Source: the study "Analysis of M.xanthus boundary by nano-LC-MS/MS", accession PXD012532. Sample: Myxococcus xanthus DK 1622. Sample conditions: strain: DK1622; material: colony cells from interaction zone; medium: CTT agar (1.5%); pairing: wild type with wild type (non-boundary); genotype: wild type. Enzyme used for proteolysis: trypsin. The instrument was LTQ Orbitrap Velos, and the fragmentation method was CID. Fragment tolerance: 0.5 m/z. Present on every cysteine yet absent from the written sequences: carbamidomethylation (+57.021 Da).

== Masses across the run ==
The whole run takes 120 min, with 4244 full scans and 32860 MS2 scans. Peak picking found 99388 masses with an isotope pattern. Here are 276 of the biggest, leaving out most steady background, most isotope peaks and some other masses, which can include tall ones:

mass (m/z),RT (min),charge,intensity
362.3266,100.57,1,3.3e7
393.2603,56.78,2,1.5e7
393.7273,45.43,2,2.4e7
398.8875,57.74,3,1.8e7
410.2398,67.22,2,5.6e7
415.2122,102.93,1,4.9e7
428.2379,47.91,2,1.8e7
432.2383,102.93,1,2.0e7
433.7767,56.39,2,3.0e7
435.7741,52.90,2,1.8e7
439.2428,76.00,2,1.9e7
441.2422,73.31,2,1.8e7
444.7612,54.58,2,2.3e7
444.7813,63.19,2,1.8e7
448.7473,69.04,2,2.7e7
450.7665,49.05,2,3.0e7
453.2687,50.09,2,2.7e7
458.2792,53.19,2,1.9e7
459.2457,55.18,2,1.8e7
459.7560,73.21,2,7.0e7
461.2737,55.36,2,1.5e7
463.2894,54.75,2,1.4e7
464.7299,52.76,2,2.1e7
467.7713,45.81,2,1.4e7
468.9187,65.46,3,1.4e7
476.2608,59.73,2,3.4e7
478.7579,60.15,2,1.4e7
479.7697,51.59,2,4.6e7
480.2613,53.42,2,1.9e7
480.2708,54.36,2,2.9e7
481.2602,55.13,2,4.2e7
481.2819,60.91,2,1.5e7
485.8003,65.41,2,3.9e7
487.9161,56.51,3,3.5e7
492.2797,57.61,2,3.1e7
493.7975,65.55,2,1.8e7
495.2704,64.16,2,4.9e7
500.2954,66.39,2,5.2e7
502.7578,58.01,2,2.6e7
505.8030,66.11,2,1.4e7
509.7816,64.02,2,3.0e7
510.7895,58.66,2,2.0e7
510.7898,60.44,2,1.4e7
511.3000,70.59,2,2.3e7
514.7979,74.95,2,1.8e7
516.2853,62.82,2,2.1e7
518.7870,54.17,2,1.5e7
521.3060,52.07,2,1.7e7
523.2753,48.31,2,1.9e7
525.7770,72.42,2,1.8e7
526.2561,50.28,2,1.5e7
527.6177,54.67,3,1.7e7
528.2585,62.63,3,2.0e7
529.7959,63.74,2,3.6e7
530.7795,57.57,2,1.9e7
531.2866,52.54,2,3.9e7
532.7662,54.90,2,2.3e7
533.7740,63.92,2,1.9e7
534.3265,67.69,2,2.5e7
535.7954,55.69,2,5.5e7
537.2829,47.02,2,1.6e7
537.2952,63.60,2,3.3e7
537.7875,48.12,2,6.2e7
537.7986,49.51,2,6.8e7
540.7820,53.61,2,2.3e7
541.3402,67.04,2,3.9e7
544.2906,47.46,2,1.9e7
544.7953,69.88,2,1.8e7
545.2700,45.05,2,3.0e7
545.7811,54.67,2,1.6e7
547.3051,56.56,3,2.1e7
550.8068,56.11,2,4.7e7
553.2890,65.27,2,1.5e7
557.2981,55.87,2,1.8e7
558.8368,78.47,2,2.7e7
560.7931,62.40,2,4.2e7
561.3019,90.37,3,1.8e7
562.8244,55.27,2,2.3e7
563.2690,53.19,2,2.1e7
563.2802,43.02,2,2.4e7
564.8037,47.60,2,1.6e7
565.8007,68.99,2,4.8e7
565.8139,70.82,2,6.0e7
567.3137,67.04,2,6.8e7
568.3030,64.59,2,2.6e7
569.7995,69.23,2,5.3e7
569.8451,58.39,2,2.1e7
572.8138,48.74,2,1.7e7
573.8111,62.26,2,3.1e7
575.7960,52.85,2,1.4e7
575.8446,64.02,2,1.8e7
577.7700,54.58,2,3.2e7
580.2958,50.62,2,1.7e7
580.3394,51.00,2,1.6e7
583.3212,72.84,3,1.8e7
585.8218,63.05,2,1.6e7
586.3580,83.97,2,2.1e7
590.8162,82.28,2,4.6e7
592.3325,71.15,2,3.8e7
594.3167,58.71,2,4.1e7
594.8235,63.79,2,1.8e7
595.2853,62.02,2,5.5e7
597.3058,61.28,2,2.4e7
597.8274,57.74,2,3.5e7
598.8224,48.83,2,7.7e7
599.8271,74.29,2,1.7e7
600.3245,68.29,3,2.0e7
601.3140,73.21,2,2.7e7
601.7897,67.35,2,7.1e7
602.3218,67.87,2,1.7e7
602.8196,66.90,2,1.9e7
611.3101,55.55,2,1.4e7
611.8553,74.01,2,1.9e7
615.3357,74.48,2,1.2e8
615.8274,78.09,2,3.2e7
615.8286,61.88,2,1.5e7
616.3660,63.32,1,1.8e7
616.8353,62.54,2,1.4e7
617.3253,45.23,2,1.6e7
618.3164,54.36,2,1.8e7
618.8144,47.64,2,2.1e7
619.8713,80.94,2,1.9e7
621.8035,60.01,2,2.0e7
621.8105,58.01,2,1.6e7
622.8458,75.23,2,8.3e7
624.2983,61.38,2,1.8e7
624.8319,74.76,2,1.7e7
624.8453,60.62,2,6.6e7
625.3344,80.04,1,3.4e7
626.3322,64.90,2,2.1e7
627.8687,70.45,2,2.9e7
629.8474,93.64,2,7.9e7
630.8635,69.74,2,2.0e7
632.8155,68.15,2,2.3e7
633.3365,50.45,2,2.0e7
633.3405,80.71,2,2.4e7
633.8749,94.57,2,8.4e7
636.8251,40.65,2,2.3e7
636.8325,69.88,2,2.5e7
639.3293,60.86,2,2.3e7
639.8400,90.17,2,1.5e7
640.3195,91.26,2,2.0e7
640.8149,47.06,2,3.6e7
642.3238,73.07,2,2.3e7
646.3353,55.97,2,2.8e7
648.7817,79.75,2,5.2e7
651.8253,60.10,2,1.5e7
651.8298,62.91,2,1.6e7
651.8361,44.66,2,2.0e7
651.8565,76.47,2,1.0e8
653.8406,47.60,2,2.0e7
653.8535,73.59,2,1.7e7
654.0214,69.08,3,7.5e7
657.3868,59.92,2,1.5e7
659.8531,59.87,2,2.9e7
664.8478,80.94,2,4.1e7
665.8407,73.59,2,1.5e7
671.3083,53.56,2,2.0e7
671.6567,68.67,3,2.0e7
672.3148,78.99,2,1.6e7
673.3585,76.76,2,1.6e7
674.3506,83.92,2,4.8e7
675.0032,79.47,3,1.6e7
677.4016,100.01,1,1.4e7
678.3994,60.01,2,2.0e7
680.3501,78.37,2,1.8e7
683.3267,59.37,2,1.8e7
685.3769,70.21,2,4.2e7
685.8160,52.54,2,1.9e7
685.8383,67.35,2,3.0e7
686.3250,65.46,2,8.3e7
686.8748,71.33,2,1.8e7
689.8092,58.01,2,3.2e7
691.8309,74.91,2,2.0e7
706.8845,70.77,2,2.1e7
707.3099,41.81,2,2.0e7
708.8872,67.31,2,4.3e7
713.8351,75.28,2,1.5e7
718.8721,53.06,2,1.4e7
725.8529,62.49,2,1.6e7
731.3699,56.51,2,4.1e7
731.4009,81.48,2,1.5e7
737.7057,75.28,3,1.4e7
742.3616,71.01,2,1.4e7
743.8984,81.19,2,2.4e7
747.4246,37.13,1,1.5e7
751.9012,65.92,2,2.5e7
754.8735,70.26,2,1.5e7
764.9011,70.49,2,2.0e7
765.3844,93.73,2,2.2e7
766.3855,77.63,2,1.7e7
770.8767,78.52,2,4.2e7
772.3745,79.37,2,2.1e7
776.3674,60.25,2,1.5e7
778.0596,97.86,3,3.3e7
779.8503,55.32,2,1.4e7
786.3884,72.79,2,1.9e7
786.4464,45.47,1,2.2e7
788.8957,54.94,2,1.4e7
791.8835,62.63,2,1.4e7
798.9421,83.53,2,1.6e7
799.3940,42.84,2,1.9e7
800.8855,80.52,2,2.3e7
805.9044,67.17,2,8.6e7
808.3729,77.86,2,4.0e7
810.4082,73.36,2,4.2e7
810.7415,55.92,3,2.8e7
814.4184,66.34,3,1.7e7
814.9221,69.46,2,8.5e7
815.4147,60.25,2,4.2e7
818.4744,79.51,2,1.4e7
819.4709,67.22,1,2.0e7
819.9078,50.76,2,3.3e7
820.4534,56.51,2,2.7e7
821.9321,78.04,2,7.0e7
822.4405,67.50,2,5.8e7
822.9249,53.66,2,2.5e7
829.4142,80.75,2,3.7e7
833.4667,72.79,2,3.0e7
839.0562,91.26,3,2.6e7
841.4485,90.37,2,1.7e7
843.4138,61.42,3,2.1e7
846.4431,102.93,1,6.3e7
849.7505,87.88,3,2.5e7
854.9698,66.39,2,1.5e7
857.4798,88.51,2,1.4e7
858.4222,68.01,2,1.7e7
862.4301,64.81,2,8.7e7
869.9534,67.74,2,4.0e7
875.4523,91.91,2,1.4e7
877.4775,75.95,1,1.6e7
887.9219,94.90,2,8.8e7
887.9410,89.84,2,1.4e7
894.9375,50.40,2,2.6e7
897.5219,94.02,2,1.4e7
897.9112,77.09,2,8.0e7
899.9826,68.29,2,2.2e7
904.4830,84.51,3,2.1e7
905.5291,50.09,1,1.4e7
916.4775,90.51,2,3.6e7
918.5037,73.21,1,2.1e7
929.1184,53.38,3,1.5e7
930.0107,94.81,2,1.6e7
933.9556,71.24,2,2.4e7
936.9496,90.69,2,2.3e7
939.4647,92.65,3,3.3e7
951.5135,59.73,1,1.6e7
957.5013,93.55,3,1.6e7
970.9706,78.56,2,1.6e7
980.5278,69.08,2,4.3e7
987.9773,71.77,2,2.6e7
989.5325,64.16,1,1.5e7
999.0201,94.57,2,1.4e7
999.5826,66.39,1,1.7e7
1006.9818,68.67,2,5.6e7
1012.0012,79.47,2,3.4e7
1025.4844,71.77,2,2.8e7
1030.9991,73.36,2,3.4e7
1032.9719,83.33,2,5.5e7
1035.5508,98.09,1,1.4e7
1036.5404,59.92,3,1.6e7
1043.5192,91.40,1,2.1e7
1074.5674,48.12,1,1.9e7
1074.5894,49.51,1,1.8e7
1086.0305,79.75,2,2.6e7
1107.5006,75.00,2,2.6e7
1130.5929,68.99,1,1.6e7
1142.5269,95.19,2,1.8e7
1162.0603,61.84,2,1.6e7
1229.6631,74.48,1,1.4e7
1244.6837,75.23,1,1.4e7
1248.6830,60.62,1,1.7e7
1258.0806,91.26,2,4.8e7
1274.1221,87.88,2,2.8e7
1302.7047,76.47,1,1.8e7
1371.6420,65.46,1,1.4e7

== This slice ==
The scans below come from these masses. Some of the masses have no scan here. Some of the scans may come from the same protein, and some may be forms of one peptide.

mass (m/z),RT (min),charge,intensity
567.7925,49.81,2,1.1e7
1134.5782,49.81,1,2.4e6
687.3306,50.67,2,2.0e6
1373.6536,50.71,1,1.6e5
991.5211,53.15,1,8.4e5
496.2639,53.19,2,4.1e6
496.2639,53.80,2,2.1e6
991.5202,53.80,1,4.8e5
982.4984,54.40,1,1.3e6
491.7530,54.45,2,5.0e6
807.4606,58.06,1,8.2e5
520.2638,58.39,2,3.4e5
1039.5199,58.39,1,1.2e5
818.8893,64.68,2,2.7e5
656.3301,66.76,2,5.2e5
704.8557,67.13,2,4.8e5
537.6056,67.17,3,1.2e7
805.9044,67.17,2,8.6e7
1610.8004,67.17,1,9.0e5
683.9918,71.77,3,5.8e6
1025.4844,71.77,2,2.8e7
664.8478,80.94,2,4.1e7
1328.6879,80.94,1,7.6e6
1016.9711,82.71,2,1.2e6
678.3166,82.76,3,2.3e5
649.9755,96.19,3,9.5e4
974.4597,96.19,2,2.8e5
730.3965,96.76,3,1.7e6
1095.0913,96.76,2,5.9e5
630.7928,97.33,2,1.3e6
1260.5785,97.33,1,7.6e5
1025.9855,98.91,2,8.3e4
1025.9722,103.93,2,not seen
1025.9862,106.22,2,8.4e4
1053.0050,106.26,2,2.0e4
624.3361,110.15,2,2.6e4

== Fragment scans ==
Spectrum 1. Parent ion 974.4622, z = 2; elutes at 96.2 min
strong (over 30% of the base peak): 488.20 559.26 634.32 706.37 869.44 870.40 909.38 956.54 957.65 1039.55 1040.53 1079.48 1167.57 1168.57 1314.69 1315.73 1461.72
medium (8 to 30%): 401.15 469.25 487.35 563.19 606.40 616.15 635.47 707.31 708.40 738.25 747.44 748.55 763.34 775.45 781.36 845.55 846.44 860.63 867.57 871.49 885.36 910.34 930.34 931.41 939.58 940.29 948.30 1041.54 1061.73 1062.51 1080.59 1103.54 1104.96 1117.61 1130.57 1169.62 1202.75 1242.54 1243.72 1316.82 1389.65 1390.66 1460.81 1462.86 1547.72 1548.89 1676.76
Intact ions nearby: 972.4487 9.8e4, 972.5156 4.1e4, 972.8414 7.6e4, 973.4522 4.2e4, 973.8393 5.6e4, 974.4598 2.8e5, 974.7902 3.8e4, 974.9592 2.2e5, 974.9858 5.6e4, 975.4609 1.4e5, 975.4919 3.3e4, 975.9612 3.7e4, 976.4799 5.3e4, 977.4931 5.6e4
Proposed peptides:
#1 EEDLFFQGIYFASEPR [high, 99%]
Marked peaks: 401.15: y(3), 469.25: b(4)-H2O, 488.20: y(4), 559.26: y(5), 634.32: b(5), 635.47: b(5) isotope, 706.37: y(6), 707.31: y(6) isotope, 763.34: b(6)-H2O, 781.36: b(6), 845.55: y(14) 2+, 869.44: y(7), 870.40: y(7) isotope, 909.38: b(7), 910.34: b(7) isotope, 1039.55: y(9), 1040.53: y(9) isotope, 1062.51: b(9)-NH3, 1079.48: b(9), 1080.59: b(9) isotope, 1167.57: y(10), 1168.57: y(10) isotope, 1242.54: b(10), 1243.72: b(10) isotope, 1314.69: y(11), 1315.73: y(11) isotope, 1389.65: b(11), 1390.66: b(11) isotope, 1460.81: b(12), 1461.72: y(12), 1462.86: y(12) isotope, 1547.72: b(13), 1548.89: b(13) isotope, 1676.76: b(14)

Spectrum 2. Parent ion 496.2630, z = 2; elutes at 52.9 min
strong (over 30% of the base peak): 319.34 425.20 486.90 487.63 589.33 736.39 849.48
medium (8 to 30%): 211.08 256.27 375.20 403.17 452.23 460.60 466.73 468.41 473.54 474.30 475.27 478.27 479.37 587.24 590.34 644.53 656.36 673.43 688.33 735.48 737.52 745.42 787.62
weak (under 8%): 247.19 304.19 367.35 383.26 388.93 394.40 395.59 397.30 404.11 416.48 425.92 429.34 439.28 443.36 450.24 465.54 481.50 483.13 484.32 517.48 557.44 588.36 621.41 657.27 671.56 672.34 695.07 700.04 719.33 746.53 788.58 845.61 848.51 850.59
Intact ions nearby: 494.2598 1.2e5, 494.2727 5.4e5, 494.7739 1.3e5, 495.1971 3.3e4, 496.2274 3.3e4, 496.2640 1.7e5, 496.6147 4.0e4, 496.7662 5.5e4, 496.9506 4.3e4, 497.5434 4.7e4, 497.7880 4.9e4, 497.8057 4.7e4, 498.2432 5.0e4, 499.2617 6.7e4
Proposed peptides:
#1 AAIFNGVN(deam)GK [fairly high, 95%]
Marked peaks: 256.27: b(3), 319.34: y(3), 375.20: a(4), 403.17: b(4), 404.11: b(4) isotope, 425.20: y(8) 2+, 475.27: y(5), 487.63: precursor-H2O 2+, 589.33: y(6), 590.34: y(6) isotope, 656.36: b(7)-NH3, 657.27: b(7)-NH3 isotope, 673.43: b(7), 719.33: y(7)-NH3, 736.39: y(7), 737.52: y(7) isotope, 849.48: y(8), 850.59: y(8) isotope

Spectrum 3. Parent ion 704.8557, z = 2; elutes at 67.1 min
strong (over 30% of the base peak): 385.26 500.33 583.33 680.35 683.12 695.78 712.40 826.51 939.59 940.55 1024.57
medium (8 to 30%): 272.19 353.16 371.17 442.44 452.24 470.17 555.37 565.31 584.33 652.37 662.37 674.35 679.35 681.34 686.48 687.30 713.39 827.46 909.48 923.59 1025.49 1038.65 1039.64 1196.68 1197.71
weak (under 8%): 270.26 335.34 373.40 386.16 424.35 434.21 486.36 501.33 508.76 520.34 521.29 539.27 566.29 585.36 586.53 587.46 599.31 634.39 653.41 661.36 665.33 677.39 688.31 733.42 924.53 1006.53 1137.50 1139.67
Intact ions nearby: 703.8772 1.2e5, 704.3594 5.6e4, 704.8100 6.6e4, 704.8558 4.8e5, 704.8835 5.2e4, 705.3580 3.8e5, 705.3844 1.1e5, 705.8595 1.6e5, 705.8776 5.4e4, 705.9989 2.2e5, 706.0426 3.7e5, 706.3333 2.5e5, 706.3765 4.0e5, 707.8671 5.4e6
Proposed peptides:
#1 PDGTVLNPDDLPR [high, 99%]
Marked peaks: 270.26: b(3), 272.19: y(2), 353.16: b(4)-H2O, 371.17: b(4), 385.26: y(3), 386.16: y(3) isotope, 452.24: b(5)-H2O, 470.17: b(5) or y(8) 2+, 500.33: y(4), 501.33: y(4) isotope, 555.37: a(6), 565.31: b(6)-H2O, 566.29: b(6)-H2O isotope, 583.33: b(6), 584.33: b(6) isotope, 679.35: b(7)-H2O, 680.35: b(7)-NH3, 681.34: b(7)-NH3 isotope, 695.78: precursor-H2O 2+, 712.40: y(6), 713.39: y(6) isotope, 826.51: y(7), 827.46: y(7) isotope, 909.48: b(9), 939.59: y(8), 940.55: y(8) isotope, 1006.53: b(10)-H2O, 1024.57: b(10), 1025.49: b(10) isotope, 1038.65: y(9), 1039.64: y(9) isotope, 1137.50: b(11), 1139.67: y(10), 1196.68: y(11), 1197.71: y(11) isotope

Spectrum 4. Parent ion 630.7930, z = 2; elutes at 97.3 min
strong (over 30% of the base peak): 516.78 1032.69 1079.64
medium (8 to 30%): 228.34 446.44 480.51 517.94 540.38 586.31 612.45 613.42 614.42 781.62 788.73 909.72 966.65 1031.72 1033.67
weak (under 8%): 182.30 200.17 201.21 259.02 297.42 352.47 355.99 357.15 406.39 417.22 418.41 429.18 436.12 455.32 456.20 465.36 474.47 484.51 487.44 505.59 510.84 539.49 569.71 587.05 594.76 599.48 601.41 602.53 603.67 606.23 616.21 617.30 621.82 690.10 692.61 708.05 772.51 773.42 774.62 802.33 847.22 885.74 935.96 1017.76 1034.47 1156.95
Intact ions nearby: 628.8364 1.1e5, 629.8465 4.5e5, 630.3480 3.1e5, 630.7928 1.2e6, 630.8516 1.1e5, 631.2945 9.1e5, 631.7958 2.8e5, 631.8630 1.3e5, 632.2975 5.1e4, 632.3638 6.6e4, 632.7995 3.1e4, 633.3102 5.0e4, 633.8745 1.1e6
Relative to scan 1, the neutral mass is about 687.34 Da lighter. The peaks in common include scan 1's b(6), b(7) and b(9). Shifted by that mass: scan 1's y(7) to 182.30 (y(1) here), y(9) to 352.47 (y(3) here), y(10) to 480.51 (y(4) here), y(12) to 774.62 (y(6) here).
Proposed peptides:
#1 EEDLFFQGIY [high, 99%]
Marked peaks: 182.30: y(1), 352.47: y(3), 480.51: y(4), 487.44: b(4), 774.62: y(6), 781.62: b(6), 909.72: b(7), 966.65: b(8), 1079.64: b(9)

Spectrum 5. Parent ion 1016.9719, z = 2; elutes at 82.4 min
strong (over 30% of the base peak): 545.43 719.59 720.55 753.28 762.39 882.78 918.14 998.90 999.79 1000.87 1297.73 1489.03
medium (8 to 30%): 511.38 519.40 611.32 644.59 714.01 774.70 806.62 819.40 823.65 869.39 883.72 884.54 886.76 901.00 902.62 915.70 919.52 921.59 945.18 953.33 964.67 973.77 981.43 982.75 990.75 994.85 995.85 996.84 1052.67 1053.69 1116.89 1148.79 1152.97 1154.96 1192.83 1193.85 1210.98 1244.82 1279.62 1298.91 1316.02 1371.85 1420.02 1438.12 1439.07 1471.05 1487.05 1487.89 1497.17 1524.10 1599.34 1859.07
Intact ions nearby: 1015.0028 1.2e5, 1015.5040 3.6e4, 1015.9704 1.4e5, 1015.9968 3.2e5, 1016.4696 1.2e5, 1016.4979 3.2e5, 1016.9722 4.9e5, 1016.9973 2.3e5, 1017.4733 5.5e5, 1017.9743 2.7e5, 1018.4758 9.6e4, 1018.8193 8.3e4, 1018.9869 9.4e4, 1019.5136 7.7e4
Proposed peptides:
#1 (pyro)-QGLDNPQSGTGLYAETGWR [high, 99%]
Marked peaks: 511.38: b(5), 519.40: y(4), 719.59: y(6), 720.55: y(6) isotope, 753.28: y(14)-H2O 2+, 806.62: b(8)-NH3, 823.65: b(8), 882.78: y(7), 883.72: y(7) isotope, 964.67: b(10)-NH3, 995.85: y(8), 996.84: y(8) isotope, 1052.67: y(9), 1053.69: y(9) isotope, 1192.83: y(11)-H2O, 1193.85: y(11)-H2O isotope, 1210.98: y(11), 1297.73: y(12), 1298.91: y(12) isotope, 1859.07: b(18)

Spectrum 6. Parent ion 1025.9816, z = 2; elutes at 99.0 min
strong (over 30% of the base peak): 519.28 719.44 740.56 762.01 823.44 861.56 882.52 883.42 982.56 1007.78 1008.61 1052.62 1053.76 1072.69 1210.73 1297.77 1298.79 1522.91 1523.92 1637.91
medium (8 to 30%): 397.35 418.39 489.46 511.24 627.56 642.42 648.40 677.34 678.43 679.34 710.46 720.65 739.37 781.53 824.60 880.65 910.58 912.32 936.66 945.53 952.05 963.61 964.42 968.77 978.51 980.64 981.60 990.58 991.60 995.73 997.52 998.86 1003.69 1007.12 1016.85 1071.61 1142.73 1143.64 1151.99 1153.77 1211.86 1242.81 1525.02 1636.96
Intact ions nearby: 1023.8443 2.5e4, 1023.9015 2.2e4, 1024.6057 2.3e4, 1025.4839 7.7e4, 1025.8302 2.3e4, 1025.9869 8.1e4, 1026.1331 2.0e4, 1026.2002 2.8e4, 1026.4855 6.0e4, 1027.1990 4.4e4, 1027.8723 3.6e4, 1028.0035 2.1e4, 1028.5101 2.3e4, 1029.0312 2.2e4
Proposed peptides:
#1 QGLDNPQSGTGLYAETGWR selected as M+1 [medium, 75%]
#2 QGLDN(deam)PQSGTGLYAETGWR [very low, 10%]
#3 another sequence or form [very low, 15%]
Marked peaks under the best match: 397.35: b(4)-NH3, 418.39: y(3), 511.24: b(5)-NH3, 519.28: y(4), 648.40: y(5), 719.44: y(6), 762.01: y(14) 2+, 823.44: b(8)-NH3, 824.60: b(8)-NH3 isotope, 882.52: y(7), 883.42: y(7) isotope, 978.51: y(8)-NH3, 980.64: b(10)-H2O, 981.60: b(10)-NH3, 995.73: y(8), 1016.85: precursor-H2O 2+, 1052.62: y(9), 1053.76: y(9) isotope, 1153.77: y(10), 1210.73: y(11), 1211.86: y(11) isotope, 1297.77: y(12), 1298.79: y(12) isotope, 1522.91: y(14), 1523.92: y(14) isotope, 1636.96: y(15)

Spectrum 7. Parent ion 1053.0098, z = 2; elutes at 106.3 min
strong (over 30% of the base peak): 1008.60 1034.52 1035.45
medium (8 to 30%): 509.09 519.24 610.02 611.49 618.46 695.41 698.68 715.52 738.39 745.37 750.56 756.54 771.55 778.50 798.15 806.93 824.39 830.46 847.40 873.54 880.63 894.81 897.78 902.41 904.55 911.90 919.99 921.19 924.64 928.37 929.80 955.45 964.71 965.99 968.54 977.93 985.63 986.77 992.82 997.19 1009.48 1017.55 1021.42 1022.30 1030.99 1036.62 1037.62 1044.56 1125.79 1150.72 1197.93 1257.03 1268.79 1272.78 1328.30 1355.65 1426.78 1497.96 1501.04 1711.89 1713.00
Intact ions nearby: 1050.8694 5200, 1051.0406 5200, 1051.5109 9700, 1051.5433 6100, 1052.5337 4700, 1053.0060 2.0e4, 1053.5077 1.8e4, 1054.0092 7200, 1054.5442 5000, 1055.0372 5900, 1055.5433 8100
Proposed peptides:
#1 AVSTESGLHDSLGTAADVFLD [high, 99%]
Marked peaks: 745.37: b(8), 750.56: y(7), 924.64: y(18) 2+, 1008.60: y(20)-H2O 2+, 1017.55: y(20) 2+, 1021.42: y(10), 1022.30: y(10) isotope, 1355.65: b(14), 1426.78: b(15), 1497.96: b(16), 1711.89: b(18), 1713.00: b(18) isotope

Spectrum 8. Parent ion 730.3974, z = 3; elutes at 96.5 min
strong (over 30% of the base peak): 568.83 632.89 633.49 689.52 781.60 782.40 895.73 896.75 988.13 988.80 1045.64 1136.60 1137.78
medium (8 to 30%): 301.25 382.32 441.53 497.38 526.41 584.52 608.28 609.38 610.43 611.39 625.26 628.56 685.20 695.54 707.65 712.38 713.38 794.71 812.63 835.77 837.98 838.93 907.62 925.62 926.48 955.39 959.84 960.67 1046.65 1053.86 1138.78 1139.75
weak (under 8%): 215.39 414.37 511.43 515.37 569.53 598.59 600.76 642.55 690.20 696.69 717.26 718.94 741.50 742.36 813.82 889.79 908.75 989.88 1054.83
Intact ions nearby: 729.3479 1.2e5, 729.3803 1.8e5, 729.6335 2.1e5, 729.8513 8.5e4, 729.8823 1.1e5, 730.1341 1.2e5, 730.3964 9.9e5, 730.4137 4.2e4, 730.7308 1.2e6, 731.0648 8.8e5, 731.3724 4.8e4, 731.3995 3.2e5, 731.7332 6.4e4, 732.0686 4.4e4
Proposed peptides:
#1 VDGQDLLALKPGFNIWFQK [high, 99%]
Marked peaks: 215.39: b(2), 382.32: b(4)-H2O, 497.38: b(5)-H2O, 515.37: b(5), 568.83: y(9) 2+, 608.28: y(4), 610.43: b(6)-H2O, 632.89: y(10) 2+, 689.52: y(11) 2+, 741.50: b(7), 781.60: y(13) 2+, 812.63: b(8), 837.98: y(14) 2+, 895.73: y(15) 2+, 907.62: b(9)-H2O, 908.75: b(9)-H2O isotope, 925.62: b(9), 926.48: b(9) isotope, 959.84: y(16) 2+, 988.13: y(17) 2+, 1045.64: y(18) 2+, 1136.60: y(9), 1137.78: y(9) isotope

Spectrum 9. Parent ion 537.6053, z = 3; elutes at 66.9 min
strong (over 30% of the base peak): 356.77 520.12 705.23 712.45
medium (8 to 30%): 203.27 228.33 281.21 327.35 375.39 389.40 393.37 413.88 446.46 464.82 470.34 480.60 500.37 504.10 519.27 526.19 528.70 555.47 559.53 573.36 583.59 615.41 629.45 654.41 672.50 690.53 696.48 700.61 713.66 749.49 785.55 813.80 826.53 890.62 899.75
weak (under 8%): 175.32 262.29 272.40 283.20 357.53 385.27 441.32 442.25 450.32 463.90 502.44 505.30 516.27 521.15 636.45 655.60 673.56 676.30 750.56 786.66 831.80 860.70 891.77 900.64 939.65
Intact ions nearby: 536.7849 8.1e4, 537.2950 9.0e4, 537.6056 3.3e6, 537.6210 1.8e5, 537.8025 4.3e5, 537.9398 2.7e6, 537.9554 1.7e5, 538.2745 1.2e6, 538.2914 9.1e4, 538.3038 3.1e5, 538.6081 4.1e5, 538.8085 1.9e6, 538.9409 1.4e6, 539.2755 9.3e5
Against scan 3, this peptide measures about 202.10 Da heavier. Shared peaks include scan 3's y(2), y(4), y(6), y(7) and y(8). Shifted by that mass: scan 3's b(4) to 573.36 (b(6) here), b(6) to 785.55 (b(8) here).
Proposed peptides:
#1 TTPDGTVLNPDDLPR [high, 99%]
Marked peaks: 203.27: b(2), 272.40: y(2), 356.77: y(6) 2+, 393.37: b(8) 2+, 413.88: y(7) 2+, 441.32: b(9)-H2O 2+, 450.32: b(9) 2+, 470.34: y(8) 2+, 500.37: y(4), 520.12: y(9) 2+, 555.47: b(6)-H2O, 573.36: b(6), 615.41: y(5), 654.41: b(7)-H2O, 655.60: b(7)-H2O isotope, 672.50: b(7), 673.56: b(7) isotope, 705.23: y(13) 2+, 712.45: y(6), 785.55: b(8), 826.53: y(7), 939.65: y(8)

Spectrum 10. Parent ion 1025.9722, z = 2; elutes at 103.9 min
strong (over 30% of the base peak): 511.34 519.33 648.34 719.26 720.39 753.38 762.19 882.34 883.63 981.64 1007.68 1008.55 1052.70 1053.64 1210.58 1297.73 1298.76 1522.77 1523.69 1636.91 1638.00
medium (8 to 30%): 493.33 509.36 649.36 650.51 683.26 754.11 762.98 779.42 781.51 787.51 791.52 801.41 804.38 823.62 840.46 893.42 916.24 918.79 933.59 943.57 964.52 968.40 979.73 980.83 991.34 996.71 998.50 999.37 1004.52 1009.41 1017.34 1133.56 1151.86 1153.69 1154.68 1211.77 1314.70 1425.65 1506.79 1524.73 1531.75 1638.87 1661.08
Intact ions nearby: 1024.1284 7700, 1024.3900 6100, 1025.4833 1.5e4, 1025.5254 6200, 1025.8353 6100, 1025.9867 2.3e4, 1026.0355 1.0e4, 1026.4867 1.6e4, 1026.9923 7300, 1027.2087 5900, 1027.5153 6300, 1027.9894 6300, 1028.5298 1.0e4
Proposed peptides:
#1 QGLDNPQSGTGLYAETGWR selected as M+1 [very low, 30%]
#2 Q(deam)GLDNPQSGTGLYAETGWR [very low, 25%]
#3 QGLDNPQ(deam)SGTGLYAETGWR [very low, 15%]
#4 QGLDN(deam)PQSGTGLYAETGWR [very low, 15%]
Marked peaks under the best match: 511.34: b(5)-NH3, 519.33: y(4), 648.34: y(5), 719.26: y(6), 720.39: y(6) isotope, 753.38: b(7), 762.19: y(14) 2+, 840.46: b(8), 882.34: y(7), 998.50: b(10), 1052.70: y(9), 1053.64: y(9) isotope, 1153.69: y(10), 1154.68: y(10) isotope, 1210.58: y(11), 1211.77: y(11) isotope, 1297.73: y(12), 1298.76: y(12) isotope, 1314.70: b(13)-NH3, 1425.65: y(13), 1522.77: y(14), 1523.69: y(14) isotope, 1531.75: b(15), 1636.91: y(15), 1638.00: y(15) isotope

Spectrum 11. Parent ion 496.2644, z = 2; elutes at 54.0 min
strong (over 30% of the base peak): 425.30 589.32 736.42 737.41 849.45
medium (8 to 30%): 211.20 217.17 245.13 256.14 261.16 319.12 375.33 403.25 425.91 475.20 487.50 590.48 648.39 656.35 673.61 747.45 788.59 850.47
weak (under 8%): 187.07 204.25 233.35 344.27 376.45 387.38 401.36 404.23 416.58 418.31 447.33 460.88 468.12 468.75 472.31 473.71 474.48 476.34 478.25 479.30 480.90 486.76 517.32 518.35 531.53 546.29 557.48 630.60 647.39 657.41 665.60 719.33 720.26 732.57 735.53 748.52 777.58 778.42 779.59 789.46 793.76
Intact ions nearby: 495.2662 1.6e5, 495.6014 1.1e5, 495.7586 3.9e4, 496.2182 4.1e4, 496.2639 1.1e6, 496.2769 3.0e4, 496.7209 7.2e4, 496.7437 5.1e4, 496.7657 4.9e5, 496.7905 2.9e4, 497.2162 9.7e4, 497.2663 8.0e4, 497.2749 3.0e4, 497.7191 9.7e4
Same precursor as scan 2. Recurring here: scan 2's b(3), b(4), y(3), y(5), y(6), y(7), y(8) and y(8) 2+.
Proposed peptides:
#1 AAIFNGVN(deam)GK [high, 99%]
Marked peaks: 204.25: y(2), 256.14: b(3), 319.12: y(3), 375.33: a(4), 403.25: b(4), 404.23: b(4) isotope, 418.31: y(4), 425.30: y(8) 2+, 475.20: y(5), 476.34: y(5) isotope, 487.50: precursor-H2O 2+, 517.32: b(5), 546.29: a(6), 589.32: y(6), 590.48: y(6) isotope, 656.35: b(7)-NH3, 657.41: b(7)-NH3 isotope, 719.33: y(7)-NH3, 736.42: y(7), 737.41: y(7) isotope, 849.45: y(8), 850.47: y(8) isotope

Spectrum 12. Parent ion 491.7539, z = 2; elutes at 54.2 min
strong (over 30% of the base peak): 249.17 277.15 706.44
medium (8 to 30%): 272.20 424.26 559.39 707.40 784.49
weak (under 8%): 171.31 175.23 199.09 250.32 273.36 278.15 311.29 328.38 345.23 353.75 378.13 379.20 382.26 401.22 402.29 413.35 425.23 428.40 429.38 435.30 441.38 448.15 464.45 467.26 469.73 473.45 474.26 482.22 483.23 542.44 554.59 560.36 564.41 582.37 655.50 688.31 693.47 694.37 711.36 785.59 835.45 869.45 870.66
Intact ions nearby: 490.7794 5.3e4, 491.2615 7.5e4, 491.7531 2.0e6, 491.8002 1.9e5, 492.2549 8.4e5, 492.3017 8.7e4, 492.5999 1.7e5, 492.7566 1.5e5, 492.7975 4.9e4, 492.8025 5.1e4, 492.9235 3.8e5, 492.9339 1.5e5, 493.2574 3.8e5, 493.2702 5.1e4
Against scan 1, the neutral mass is about 965.42 Da lighter. The peaks in common include that scan's y(3), y(5), y(6) and y(7). Shifted by that mass: that scan's b(10) to 277.15 (b(2) here), b(11) to 424.26 (b(3) here), b(14) to 711.36 (b(6) here).
Proposed peptides:
#1 IYFASEPR [high, 99%]
Marked peaks: 249.17: a(2), 272.20: y(2), 277.15: b(2), 353.75: y(6) 2+, 401.22: y(3), 402.29: y(3) isotope, 424.26: b(3), 425.23: b(3) isotope, 435.30: y(7) 2+, 467.26: a(4), 559.39: y(5), 560.36: y(5) isotope, 706.44: y(6), 707.40: y(6) isotope, 711.36: b(6), 869.45: y(7)

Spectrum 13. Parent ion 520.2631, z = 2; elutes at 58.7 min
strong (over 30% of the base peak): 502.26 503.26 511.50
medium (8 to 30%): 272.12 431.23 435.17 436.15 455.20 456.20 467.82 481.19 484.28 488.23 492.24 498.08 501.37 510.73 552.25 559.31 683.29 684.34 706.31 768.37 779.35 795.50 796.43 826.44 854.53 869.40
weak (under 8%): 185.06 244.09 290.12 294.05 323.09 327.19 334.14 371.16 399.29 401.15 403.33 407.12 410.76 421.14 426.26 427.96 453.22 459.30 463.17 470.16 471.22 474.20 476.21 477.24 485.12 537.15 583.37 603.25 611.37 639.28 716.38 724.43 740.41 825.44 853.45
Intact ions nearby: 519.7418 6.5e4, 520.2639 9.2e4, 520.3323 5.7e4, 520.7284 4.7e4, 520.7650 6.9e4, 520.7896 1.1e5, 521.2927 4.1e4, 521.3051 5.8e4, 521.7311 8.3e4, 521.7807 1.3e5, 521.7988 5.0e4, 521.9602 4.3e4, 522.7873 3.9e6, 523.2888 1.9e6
Against scan 12, the neutral mass is about 57.02 Da heavier. Shared peaks include scan 12's y(2), y(3), y(5), y(6), y(7) and y(7) 2+. Moved by the same mass: scan 12's b(2) to 334.14 (b(3) here), b(3) to 481.19 (b(4) here), b(6) to 768.37 (b(7) here).
Proposed peptides:
#1 GIYFASEPR [high, 99%]
Marked peaks: 272.12: y(2), 334.14: b(3), 401.15: y(3), 435.17: y(7) 2+, 453.22: a(4), 463.17: b(4)-H2O, 470.16: y(4)-H2O, 481.19: b(4), 488.23: y(4), 511.50: precursor-H2O 2+, 552.25: b(5), 559.31: y(5), 639.28: b(6), 706.31: y(6), 768.37: b(7), 869.40: y(7)

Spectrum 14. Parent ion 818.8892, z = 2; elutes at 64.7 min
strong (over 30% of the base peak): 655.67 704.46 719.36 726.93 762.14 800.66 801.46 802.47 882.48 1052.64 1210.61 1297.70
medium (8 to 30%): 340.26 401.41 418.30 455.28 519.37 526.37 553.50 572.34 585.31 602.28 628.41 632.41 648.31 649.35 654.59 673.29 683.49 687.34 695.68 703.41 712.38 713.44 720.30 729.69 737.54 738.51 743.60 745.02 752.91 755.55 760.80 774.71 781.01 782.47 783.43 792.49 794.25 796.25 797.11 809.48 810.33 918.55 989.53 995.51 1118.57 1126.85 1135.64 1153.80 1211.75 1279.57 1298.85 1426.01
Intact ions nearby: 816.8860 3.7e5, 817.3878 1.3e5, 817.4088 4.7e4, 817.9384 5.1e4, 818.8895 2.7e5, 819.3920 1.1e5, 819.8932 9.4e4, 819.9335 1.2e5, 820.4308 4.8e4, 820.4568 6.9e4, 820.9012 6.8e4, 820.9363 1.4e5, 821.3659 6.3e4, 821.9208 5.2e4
Against scan 5, the neutral mass is about 396.17 Da lighter. Recurring here: scan 5's y(4), y(6), y(7), y(8), y(9), y(11) and y(12).
Proposed peptides:
#1 NPQSGTGLYAETGWR [high, 99%]
Marked peaks: 340.26: b(3), 418.30: y(3), 519.37: y(4), 585.31: b(6), 648.31: y(5), 649.35: y(5) isotope, 704.46: y(13)-H2O 2+, 713.44: y(13) 2+, 719.36: y(6), 720.30: y(6) isotope, 755.55: b(8), 762.14: y(14) 2+, 882.48: y(7), 918.55: b(9), 989.53: b(10), 995.51: y(8), 1052.64: y(9), 1118.57: b(11), 1135.64: y(10)-H2O, 1210.61: y(11), 1211.75: y(11) isotope, 1297.70: y(12), 1298.85: y(12) isotope

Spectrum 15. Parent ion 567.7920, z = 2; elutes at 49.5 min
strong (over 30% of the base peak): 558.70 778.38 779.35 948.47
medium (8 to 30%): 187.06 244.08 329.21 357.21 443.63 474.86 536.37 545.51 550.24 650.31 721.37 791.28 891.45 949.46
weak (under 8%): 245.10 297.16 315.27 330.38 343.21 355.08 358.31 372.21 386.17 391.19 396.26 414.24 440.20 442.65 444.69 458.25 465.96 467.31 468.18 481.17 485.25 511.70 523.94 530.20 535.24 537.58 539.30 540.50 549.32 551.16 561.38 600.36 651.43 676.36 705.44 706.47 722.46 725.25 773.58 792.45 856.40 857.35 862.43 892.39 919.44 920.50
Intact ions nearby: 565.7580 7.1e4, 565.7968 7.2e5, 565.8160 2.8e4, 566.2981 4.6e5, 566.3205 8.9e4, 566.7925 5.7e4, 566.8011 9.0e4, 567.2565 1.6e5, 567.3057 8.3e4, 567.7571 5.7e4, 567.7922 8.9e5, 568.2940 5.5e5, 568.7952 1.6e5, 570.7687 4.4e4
Proposed peptides:
#1 SVGIGADYQPK [high, 99%]
Marked peaks: 187.06: b(2), 244.08: b(3) or y(2), 329.21: a(4), 357.21: b(4), 358.31: b(4) isotope, 372.21: y(3), 396.26: b(5)-H2O, 414.24: b(5), 467.31: b(6)-H2O, 474.86: y(9) 2+, 485.25: b(6), 535.24: y(4), 558.70: precursor-H2O 2+, 600.36: b(7), 650.31: y(5), 651.43: y(5) isotope, 721.37: y(6), 722.46: y(6) isotope, 778.38: y(7), 779.35: y(7) isotope, 891.45: y(8) or b(9), 948.47: y(9), 949.46: y(9) isotope

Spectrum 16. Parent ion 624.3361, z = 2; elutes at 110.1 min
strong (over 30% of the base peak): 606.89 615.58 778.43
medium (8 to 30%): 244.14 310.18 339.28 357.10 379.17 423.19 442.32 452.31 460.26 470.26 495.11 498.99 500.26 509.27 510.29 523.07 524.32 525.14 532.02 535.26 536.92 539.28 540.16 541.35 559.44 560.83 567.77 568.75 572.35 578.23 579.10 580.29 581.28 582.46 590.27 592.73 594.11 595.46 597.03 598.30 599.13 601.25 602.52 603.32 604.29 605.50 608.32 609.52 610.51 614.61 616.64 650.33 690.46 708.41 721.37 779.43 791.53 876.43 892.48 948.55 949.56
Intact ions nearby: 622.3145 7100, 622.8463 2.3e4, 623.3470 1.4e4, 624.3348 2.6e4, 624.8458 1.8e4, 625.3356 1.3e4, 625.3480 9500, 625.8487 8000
Against scan 15, the neutral mass is about 113.09 Da heavier. Shared peaks include scan 15's y(4), y(5), y(6), y(7) and y(9). Shifted by that mass: that scan's b(4) to 470.26 (b(5) here), b(6) to 598.30 (b(7) here).
Proposed peptides:
#1 LSVGIGADYQPK [high, 99%]
Marked peaks: 244.14: y(2), 339.28: b(4)-H2O, 357.10: b(4), 442.32: a(5), 452.31: b(5)-H2O, 470.26: b(5), 509.27: b(6)-H2O, 535.26: y(4), 598.30: b(7), 615.58: precursor-H2O 2+, 650.33: y(5), 721.37: y(6), 778.43: y(7), 779.43: y(7) isotope, 876.43: b(9), 948.55: y(9)

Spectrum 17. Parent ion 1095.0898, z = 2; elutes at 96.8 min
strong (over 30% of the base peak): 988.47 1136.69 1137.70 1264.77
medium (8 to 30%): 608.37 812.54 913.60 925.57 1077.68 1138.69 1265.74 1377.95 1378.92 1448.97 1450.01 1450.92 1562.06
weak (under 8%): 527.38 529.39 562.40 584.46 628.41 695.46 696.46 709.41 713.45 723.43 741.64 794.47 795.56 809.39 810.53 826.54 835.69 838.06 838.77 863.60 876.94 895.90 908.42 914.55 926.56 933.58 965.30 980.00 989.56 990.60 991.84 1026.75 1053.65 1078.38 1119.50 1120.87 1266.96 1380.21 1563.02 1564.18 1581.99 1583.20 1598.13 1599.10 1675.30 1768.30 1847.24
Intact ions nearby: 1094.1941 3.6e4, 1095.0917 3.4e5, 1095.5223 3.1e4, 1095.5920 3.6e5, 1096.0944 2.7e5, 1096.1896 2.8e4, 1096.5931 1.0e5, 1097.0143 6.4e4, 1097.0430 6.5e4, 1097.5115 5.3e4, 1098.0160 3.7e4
The same neutral mass as scan 8, in a different charge state and at about the same time. Recurring here: that scan's b(7), b(8), b(9), y(4), y(9), y(14) 2+ and y(17) 2+.
Proposed peptides:
#1 VDGQDLLALKPGFNIWFQK [high, 99%]
Marked peaks: 608.37: y(4), 628.41: b(6), 713.45: a(7), 723.43: b(7)-H2O, 741.64: b(7), 794.47: b(8)-H2O, 812.54: b(8), 835.69: y(6), 838.06: y(14) 2+, 925.57: b(9), 926.56: b(9) isotope, 988.47: y(17) 2+, 1053.65: b(10), 1136.69: y(9), 1137.70: y(9) isotope, 1264.77: y(10), 1265.74: y(10) isotope, 1377.95: y(11), 1448.97: y(12), 1450.01: y(12) isotope, 1562.06: y(13), 1563.02: y(13) isotope, 1581.99: b(15)

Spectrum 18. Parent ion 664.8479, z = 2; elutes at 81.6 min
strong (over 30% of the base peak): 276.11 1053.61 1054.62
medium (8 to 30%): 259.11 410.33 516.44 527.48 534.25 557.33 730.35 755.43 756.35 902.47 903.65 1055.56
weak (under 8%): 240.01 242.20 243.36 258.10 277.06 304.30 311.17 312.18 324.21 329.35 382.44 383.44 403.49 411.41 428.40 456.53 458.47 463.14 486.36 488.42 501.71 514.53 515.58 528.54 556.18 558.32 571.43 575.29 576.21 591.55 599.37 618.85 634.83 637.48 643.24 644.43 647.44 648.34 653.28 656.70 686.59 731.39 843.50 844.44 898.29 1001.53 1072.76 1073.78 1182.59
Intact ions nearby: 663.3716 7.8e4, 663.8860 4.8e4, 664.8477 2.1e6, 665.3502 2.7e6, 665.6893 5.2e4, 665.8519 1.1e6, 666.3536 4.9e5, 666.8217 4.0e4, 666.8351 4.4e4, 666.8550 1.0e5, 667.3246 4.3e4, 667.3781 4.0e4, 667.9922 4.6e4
Proposed peptides:
#1 FQPLISGEYFK [high, 99%]
Marked peaks: 259.11: b(2)-NH3, 276.11: b(2), 486.36: b(4), 527.48: y(9) 2+, 591.55: y(10) 2+, 599.37: b(5), 643.24: y(5), 644.43: y(5) isotope, 730.35: y(6), 731.39: y(6) isotope, 843.50: y(7), 1053.61: y(9), 1054.62: y(9) isotope

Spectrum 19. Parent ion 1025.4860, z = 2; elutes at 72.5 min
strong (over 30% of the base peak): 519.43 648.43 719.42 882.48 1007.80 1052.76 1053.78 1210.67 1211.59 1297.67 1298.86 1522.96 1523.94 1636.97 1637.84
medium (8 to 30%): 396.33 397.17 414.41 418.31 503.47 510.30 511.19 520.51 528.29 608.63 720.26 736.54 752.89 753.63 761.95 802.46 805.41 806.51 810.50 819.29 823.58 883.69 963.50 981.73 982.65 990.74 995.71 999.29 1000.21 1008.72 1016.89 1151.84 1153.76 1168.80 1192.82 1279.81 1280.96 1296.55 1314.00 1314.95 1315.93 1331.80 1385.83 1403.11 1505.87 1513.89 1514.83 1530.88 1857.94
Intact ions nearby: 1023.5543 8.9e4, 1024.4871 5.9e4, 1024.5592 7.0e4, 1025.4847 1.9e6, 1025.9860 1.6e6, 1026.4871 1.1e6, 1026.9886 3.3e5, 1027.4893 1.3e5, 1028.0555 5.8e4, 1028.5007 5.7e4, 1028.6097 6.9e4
Relative to scan 5, the neutral mass is about 17.03 Da heavier. The peaks in common include that scan's y(4), y(6), y(7), y(8), y(9), y(11) and y(12). Shifted by that mass: that scan's b(5) to 528.29.
Proposed peptides:
#1 QGLDNPQSGTGLYAETGWR [high, 99%]
Marked peaks: 396.33: b(4)-H2O, 414.41: b(4), 418.31: y(3), 510.30: b(5)-H2O, 511.19: b(5)-NH3, 519.43: y(4), 520.51: y(4) isotope, 528.29: b(5), 608.63: b(6)-NH3, 648.43: y(5), 719.42: y(6), 720.26: y(6) isotope, 736.54: b(7)-NH3, 753.63: b(7), 761.95: y(14) 2+, 819.29: y(15) 2+, 823.58: b(8)-NH3, 882.48: y(7), 981.73: b(10)-NH3, 982.65: b(10)-NH3 isotope, 995.71: y(8), 1016.89: precursor-H2O 2+, 1052.76: y(9), 1053.78: y(9) isotope, 1151.84: b(12)-NH3, 1153.76: y(10), 1168.80: b(12), 1192.82: y(11)-H2O, 1210.67: y(11), 1211.59: y(11) isotope, 1279.81: y(12)-H2O, 1297.67: y(12), 1298.86: y(12) isotope, 1331.80: b(13), 1385.83: b(14)-NH3, 1505.87: y(14)-NH3, 1513.89: b(15)-H2O, 1522.96: y(14), 1523.94: y(14) isotope, 1636.97: y(15), 1637.84: y(15) isotope, 1857.94: b(18)-H2O

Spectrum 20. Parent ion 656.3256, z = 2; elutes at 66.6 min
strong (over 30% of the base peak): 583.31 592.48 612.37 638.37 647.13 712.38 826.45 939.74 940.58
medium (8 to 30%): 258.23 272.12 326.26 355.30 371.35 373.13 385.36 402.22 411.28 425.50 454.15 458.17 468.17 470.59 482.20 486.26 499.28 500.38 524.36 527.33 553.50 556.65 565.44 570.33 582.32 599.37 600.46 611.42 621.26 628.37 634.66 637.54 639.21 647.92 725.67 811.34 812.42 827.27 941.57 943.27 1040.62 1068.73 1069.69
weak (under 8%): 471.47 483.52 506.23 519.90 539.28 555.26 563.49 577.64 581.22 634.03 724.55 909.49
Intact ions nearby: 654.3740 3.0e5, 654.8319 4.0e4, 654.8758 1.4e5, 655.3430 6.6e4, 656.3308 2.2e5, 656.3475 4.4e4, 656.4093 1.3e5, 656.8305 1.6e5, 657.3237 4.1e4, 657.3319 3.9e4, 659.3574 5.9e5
Relative to scan 3, this peptide measures about 97.06 Da lighter. Recurring here: scan 3's y(2), y(3), y(4), y(6), y(7) and y(8). Moved by the same mass: that scan's b(6) to 486.26 (b(5) here), b(9) to 812.42 (b(8) here), b(11) to 1040.62 (b(10) here).
Proposed peptides:
#1 DGTVLNPDDLPR [high, 99%]
Marked peaks: 272.12: y(2), 373.13: b(4), 385.36: y(3), 486.26: b(5), 500.38: y(4), 519.90: y(9) 2+, 570.33: y(10) 2+, 582.32: b(6)-H2O, 583.31: b(6)-NH3, 600.46: b(6), 647.13: precursor-H2O 2+, 712.38: y(6), 812.42: b(8), 826.45: y(7), 827.27: y(7) isotope, 909.49: b(9)-H2O, 939.74: y(8), 940.58: y(8) isotope, 1040.62: b(10)

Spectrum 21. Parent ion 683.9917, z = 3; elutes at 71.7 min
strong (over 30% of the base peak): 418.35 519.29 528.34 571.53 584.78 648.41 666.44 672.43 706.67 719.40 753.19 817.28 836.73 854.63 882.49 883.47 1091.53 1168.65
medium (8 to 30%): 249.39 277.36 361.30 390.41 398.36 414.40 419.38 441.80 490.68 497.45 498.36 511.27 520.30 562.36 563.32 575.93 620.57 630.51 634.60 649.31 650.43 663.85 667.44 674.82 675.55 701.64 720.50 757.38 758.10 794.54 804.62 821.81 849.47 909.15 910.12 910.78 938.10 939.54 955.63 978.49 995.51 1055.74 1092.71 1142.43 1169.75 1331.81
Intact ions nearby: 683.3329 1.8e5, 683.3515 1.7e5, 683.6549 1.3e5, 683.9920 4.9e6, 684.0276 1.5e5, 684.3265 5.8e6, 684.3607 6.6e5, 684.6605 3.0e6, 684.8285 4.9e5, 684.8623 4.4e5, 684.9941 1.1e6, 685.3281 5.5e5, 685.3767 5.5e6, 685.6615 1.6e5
Same neutral mass as scan 19, in a different charge state. Recurring here: scan 19's b(12), b(13), y(3), y(4), y(5), y(6), y(7) and y(8).
Proposed peptides:
#1 QGLDNPQSGTGLYAETGWR [high, 99%]
Marked peaks: 361.30: y(2), 414.40: b(4), 418.35: y(3), 419.38: y(3) isotope, 441.80: y(7) 2+, 511.27: b(5)-NH3, 519.29: y(4), 520.30: y(4) isotope, 528.34: b(5) or b(11) 2+, 575.93: b(12)-H2O 2+, 584.78: b(12) 2+, 648.41: y(5), 666.44: b(13) 2+, 719.40: y(6), 720.50: y(6) isotope, 817.28: b(16) 2+, 836.73: b(17)-H2O 2+, 882.49: y(7), 883.47: y(7) isotope, 995.51: y(8), 1168.65: b(12), 1169.75: b(12) isotope, 1331.81: b(13)

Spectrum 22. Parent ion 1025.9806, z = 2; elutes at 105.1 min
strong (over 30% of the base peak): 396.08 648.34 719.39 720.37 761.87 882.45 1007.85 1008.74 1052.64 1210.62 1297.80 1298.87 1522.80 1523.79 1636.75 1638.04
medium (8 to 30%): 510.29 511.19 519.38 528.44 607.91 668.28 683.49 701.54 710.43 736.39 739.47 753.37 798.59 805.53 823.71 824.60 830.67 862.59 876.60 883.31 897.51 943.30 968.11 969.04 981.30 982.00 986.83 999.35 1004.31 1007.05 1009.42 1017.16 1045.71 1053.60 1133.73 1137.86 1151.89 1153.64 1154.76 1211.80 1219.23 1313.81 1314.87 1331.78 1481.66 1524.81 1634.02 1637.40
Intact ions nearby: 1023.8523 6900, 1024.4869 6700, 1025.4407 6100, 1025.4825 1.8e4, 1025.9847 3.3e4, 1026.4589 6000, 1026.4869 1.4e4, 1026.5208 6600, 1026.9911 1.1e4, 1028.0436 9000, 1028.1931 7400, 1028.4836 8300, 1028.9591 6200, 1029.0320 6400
Proposed peptides:
#1 QGLDNPQSGTGLYAETGWR selected as M+1 [fairly high, 85%]
#2 another sequence or form [very low, 15%]
Marked peaks: 510.29: b(5)-H2O, 511.19: b(5)-NH3, 519.38: y(4), 648.34: y(5), 719.39: y(6), 720.37: y(6) isotope, 736.39: b(7)-NH3, 753.37: b(7), 761.87: y(14) 2+, 876.60: y(16) 2+, 882.45: y(7), 883.31: y(7) isotope, 897.51: b(9), 1052.64: y(9), 1053.60: y(9) isotope, 1153.64: y(10), 1210.62: y(11), 1211.80: y(11) isotope, 1297.80: y(12), 1331.78: b(13), 1522.80: y(14), 1523.79: y(14) isotope, 1636.75: y(15)

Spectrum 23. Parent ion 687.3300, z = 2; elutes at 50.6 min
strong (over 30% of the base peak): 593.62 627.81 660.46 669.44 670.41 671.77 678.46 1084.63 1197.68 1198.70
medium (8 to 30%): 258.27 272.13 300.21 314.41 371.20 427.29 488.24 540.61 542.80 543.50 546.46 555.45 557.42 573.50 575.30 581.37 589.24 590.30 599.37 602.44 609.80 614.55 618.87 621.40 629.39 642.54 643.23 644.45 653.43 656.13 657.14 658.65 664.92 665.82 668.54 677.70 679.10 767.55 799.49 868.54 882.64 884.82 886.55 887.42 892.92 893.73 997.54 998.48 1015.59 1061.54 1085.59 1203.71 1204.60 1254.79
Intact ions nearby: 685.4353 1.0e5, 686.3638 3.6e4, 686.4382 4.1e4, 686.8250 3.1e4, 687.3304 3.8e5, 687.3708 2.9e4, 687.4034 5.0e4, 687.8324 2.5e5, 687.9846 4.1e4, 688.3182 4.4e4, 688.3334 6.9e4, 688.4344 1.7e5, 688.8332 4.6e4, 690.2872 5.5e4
Proposed peptides:
#1 AVSTESGLHDSLGT [high, 99%]
Marked peaks: 258.27: b(3), 488.24: b(5), 557.42: b(6)-H2O, 575.30: b(6), 602.44: y(12) 2+, 627.81: b(13) 2+, 629.39: y(6), 678.46: precursor-H2O 2+, 799.49: y(8), 868.54: y(9)-H2O, 882.64: b(9), 886.55: y(9), 887.42: y(9) isotope, 997.54: b(10), 998.48: b(10) isotope, 1015.59: y(10), 1084.63: b(11), 1085.59: b(11) isotope, 1197.68: b(12), 1198.70: b(12) isotope, 1203.71: y(12), 1204.60: y(12) isotope, 1254.79: b(13)

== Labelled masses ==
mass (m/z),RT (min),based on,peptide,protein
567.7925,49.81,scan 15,SVGIGADYQPK,Porin (Q1D031)
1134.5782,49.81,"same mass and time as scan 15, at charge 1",SVGIGADYQPK,Porin (Q1D031)
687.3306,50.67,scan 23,AVSTESGLHDSLGT,Porin (Q1D031)
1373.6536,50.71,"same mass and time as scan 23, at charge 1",AVSTESGLHDSLGT,Porin (Q1D031)
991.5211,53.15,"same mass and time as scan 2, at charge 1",AAIFNGVN(deam)GK,Porin (Q1D031)
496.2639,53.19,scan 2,AAIFNGVN(deam)GK,Porin (Q1D031)
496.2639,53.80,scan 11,AAIFNGVN(deam)GK,Porin (Q1D031)
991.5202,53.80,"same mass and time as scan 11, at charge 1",AAIFNGVN(deam)GK,Porin (Q1D031)
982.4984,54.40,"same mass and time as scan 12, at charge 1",IYFASEPR,Porin (Q1D031)
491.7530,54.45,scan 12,IYFASEPR,Porin (Q1D031)
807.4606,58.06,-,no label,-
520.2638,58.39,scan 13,GIYFASEPR,Porin (Q1D031)
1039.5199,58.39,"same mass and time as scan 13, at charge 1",GIYFASEPR,Porin (Q1D031)
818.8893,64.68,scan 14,NPQSGTGLYAETGWR,Porin (Q1D031)
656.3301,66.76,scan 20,DGTVLNPDDLPR,Porin (Q1D031)
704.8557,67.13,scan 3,PDGTVLNPDDLPR,Porin (Q1D031)
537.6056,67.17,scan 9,TTPDGTVLNPDDLPR,Porin (Q1D031)
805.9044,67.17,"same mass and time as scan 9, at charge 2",TTPDGTVLNPDDLPR,Porin (Q1D031)
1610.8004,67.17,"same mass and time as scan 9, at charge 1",TTPDGTVLNPDDLPR,Porin (Q1D031)
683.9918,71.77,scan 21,QGLDNPQSGTGLYAETGWR,Porin (Q1D031)
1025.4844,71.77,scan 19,QGLDNPQSGTGLYAETGWR,Porin (Q1D031)
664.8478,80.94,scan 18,FQPLISGEYFK,Porin (Q1D031)
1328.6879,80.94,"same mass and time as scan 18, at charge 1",FQPLISGEYFK,Porin (Q1D031)
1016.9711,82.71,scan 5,(pyro)-QGLDNPQSGTGLYAETGWR,Porin (Q1D031)
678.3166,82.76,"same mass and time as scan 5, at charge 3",(pyro)-QGLDNPQSGTGLYAETGWR,Porin (Q1D031)
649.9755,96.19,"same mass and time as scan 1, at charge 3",EEDLFFQGIYFASEPR,Porin (Q1D031)
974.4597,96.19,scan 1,EEDLFFQGIYFASEPR,Porin (Q1D031)
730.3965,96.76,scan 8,VDGQDLLALKPGFNIWFQK,Porin (Q1D031)
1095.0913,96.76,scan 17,VDGQDLLALKPGFNIWFQK,Porin (Q1D031)
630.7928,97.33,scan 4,EEDLFFQGIY,Porin (Q1D031)
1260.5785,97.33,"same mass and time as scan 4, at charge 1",EEDLFFQGIY,Porin (Q1D031)
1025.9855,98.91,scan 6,QGLDNPQSGTGLYAETGWR selected as M+1 (uncertain),"Porin (Q1D031), if the peptide is right"
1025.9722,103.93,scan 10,QGLDNPQSGTGLYAETGWR selected as M+1 (modification uncertain),Porin (Q1D031)
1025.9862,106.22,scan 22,QGLDNPQSGTGLYAETGWR selected as M+1,Porin (Q1D031)
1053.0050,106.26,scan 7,AVSTESGLHDSLGTAADVFLD,Porin (Q1D031)
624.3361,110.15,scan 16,LSVGIGADYQPK,Porin (Q1D031)

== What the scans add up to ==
- Scans 1, 2, 3, 4, 5, 7, 8, 9, 10, 11, 12, 13, 14, 15, 16, 17, 18, 19, 20, 21, 22 and 23: 16 peptides of Porin (MXAN_5855, Q1D031). These scans cover residues 193-217, 230-278, 298-316, 320-330 and 333-351 of its 385 residues. Scan 6 may belong here too.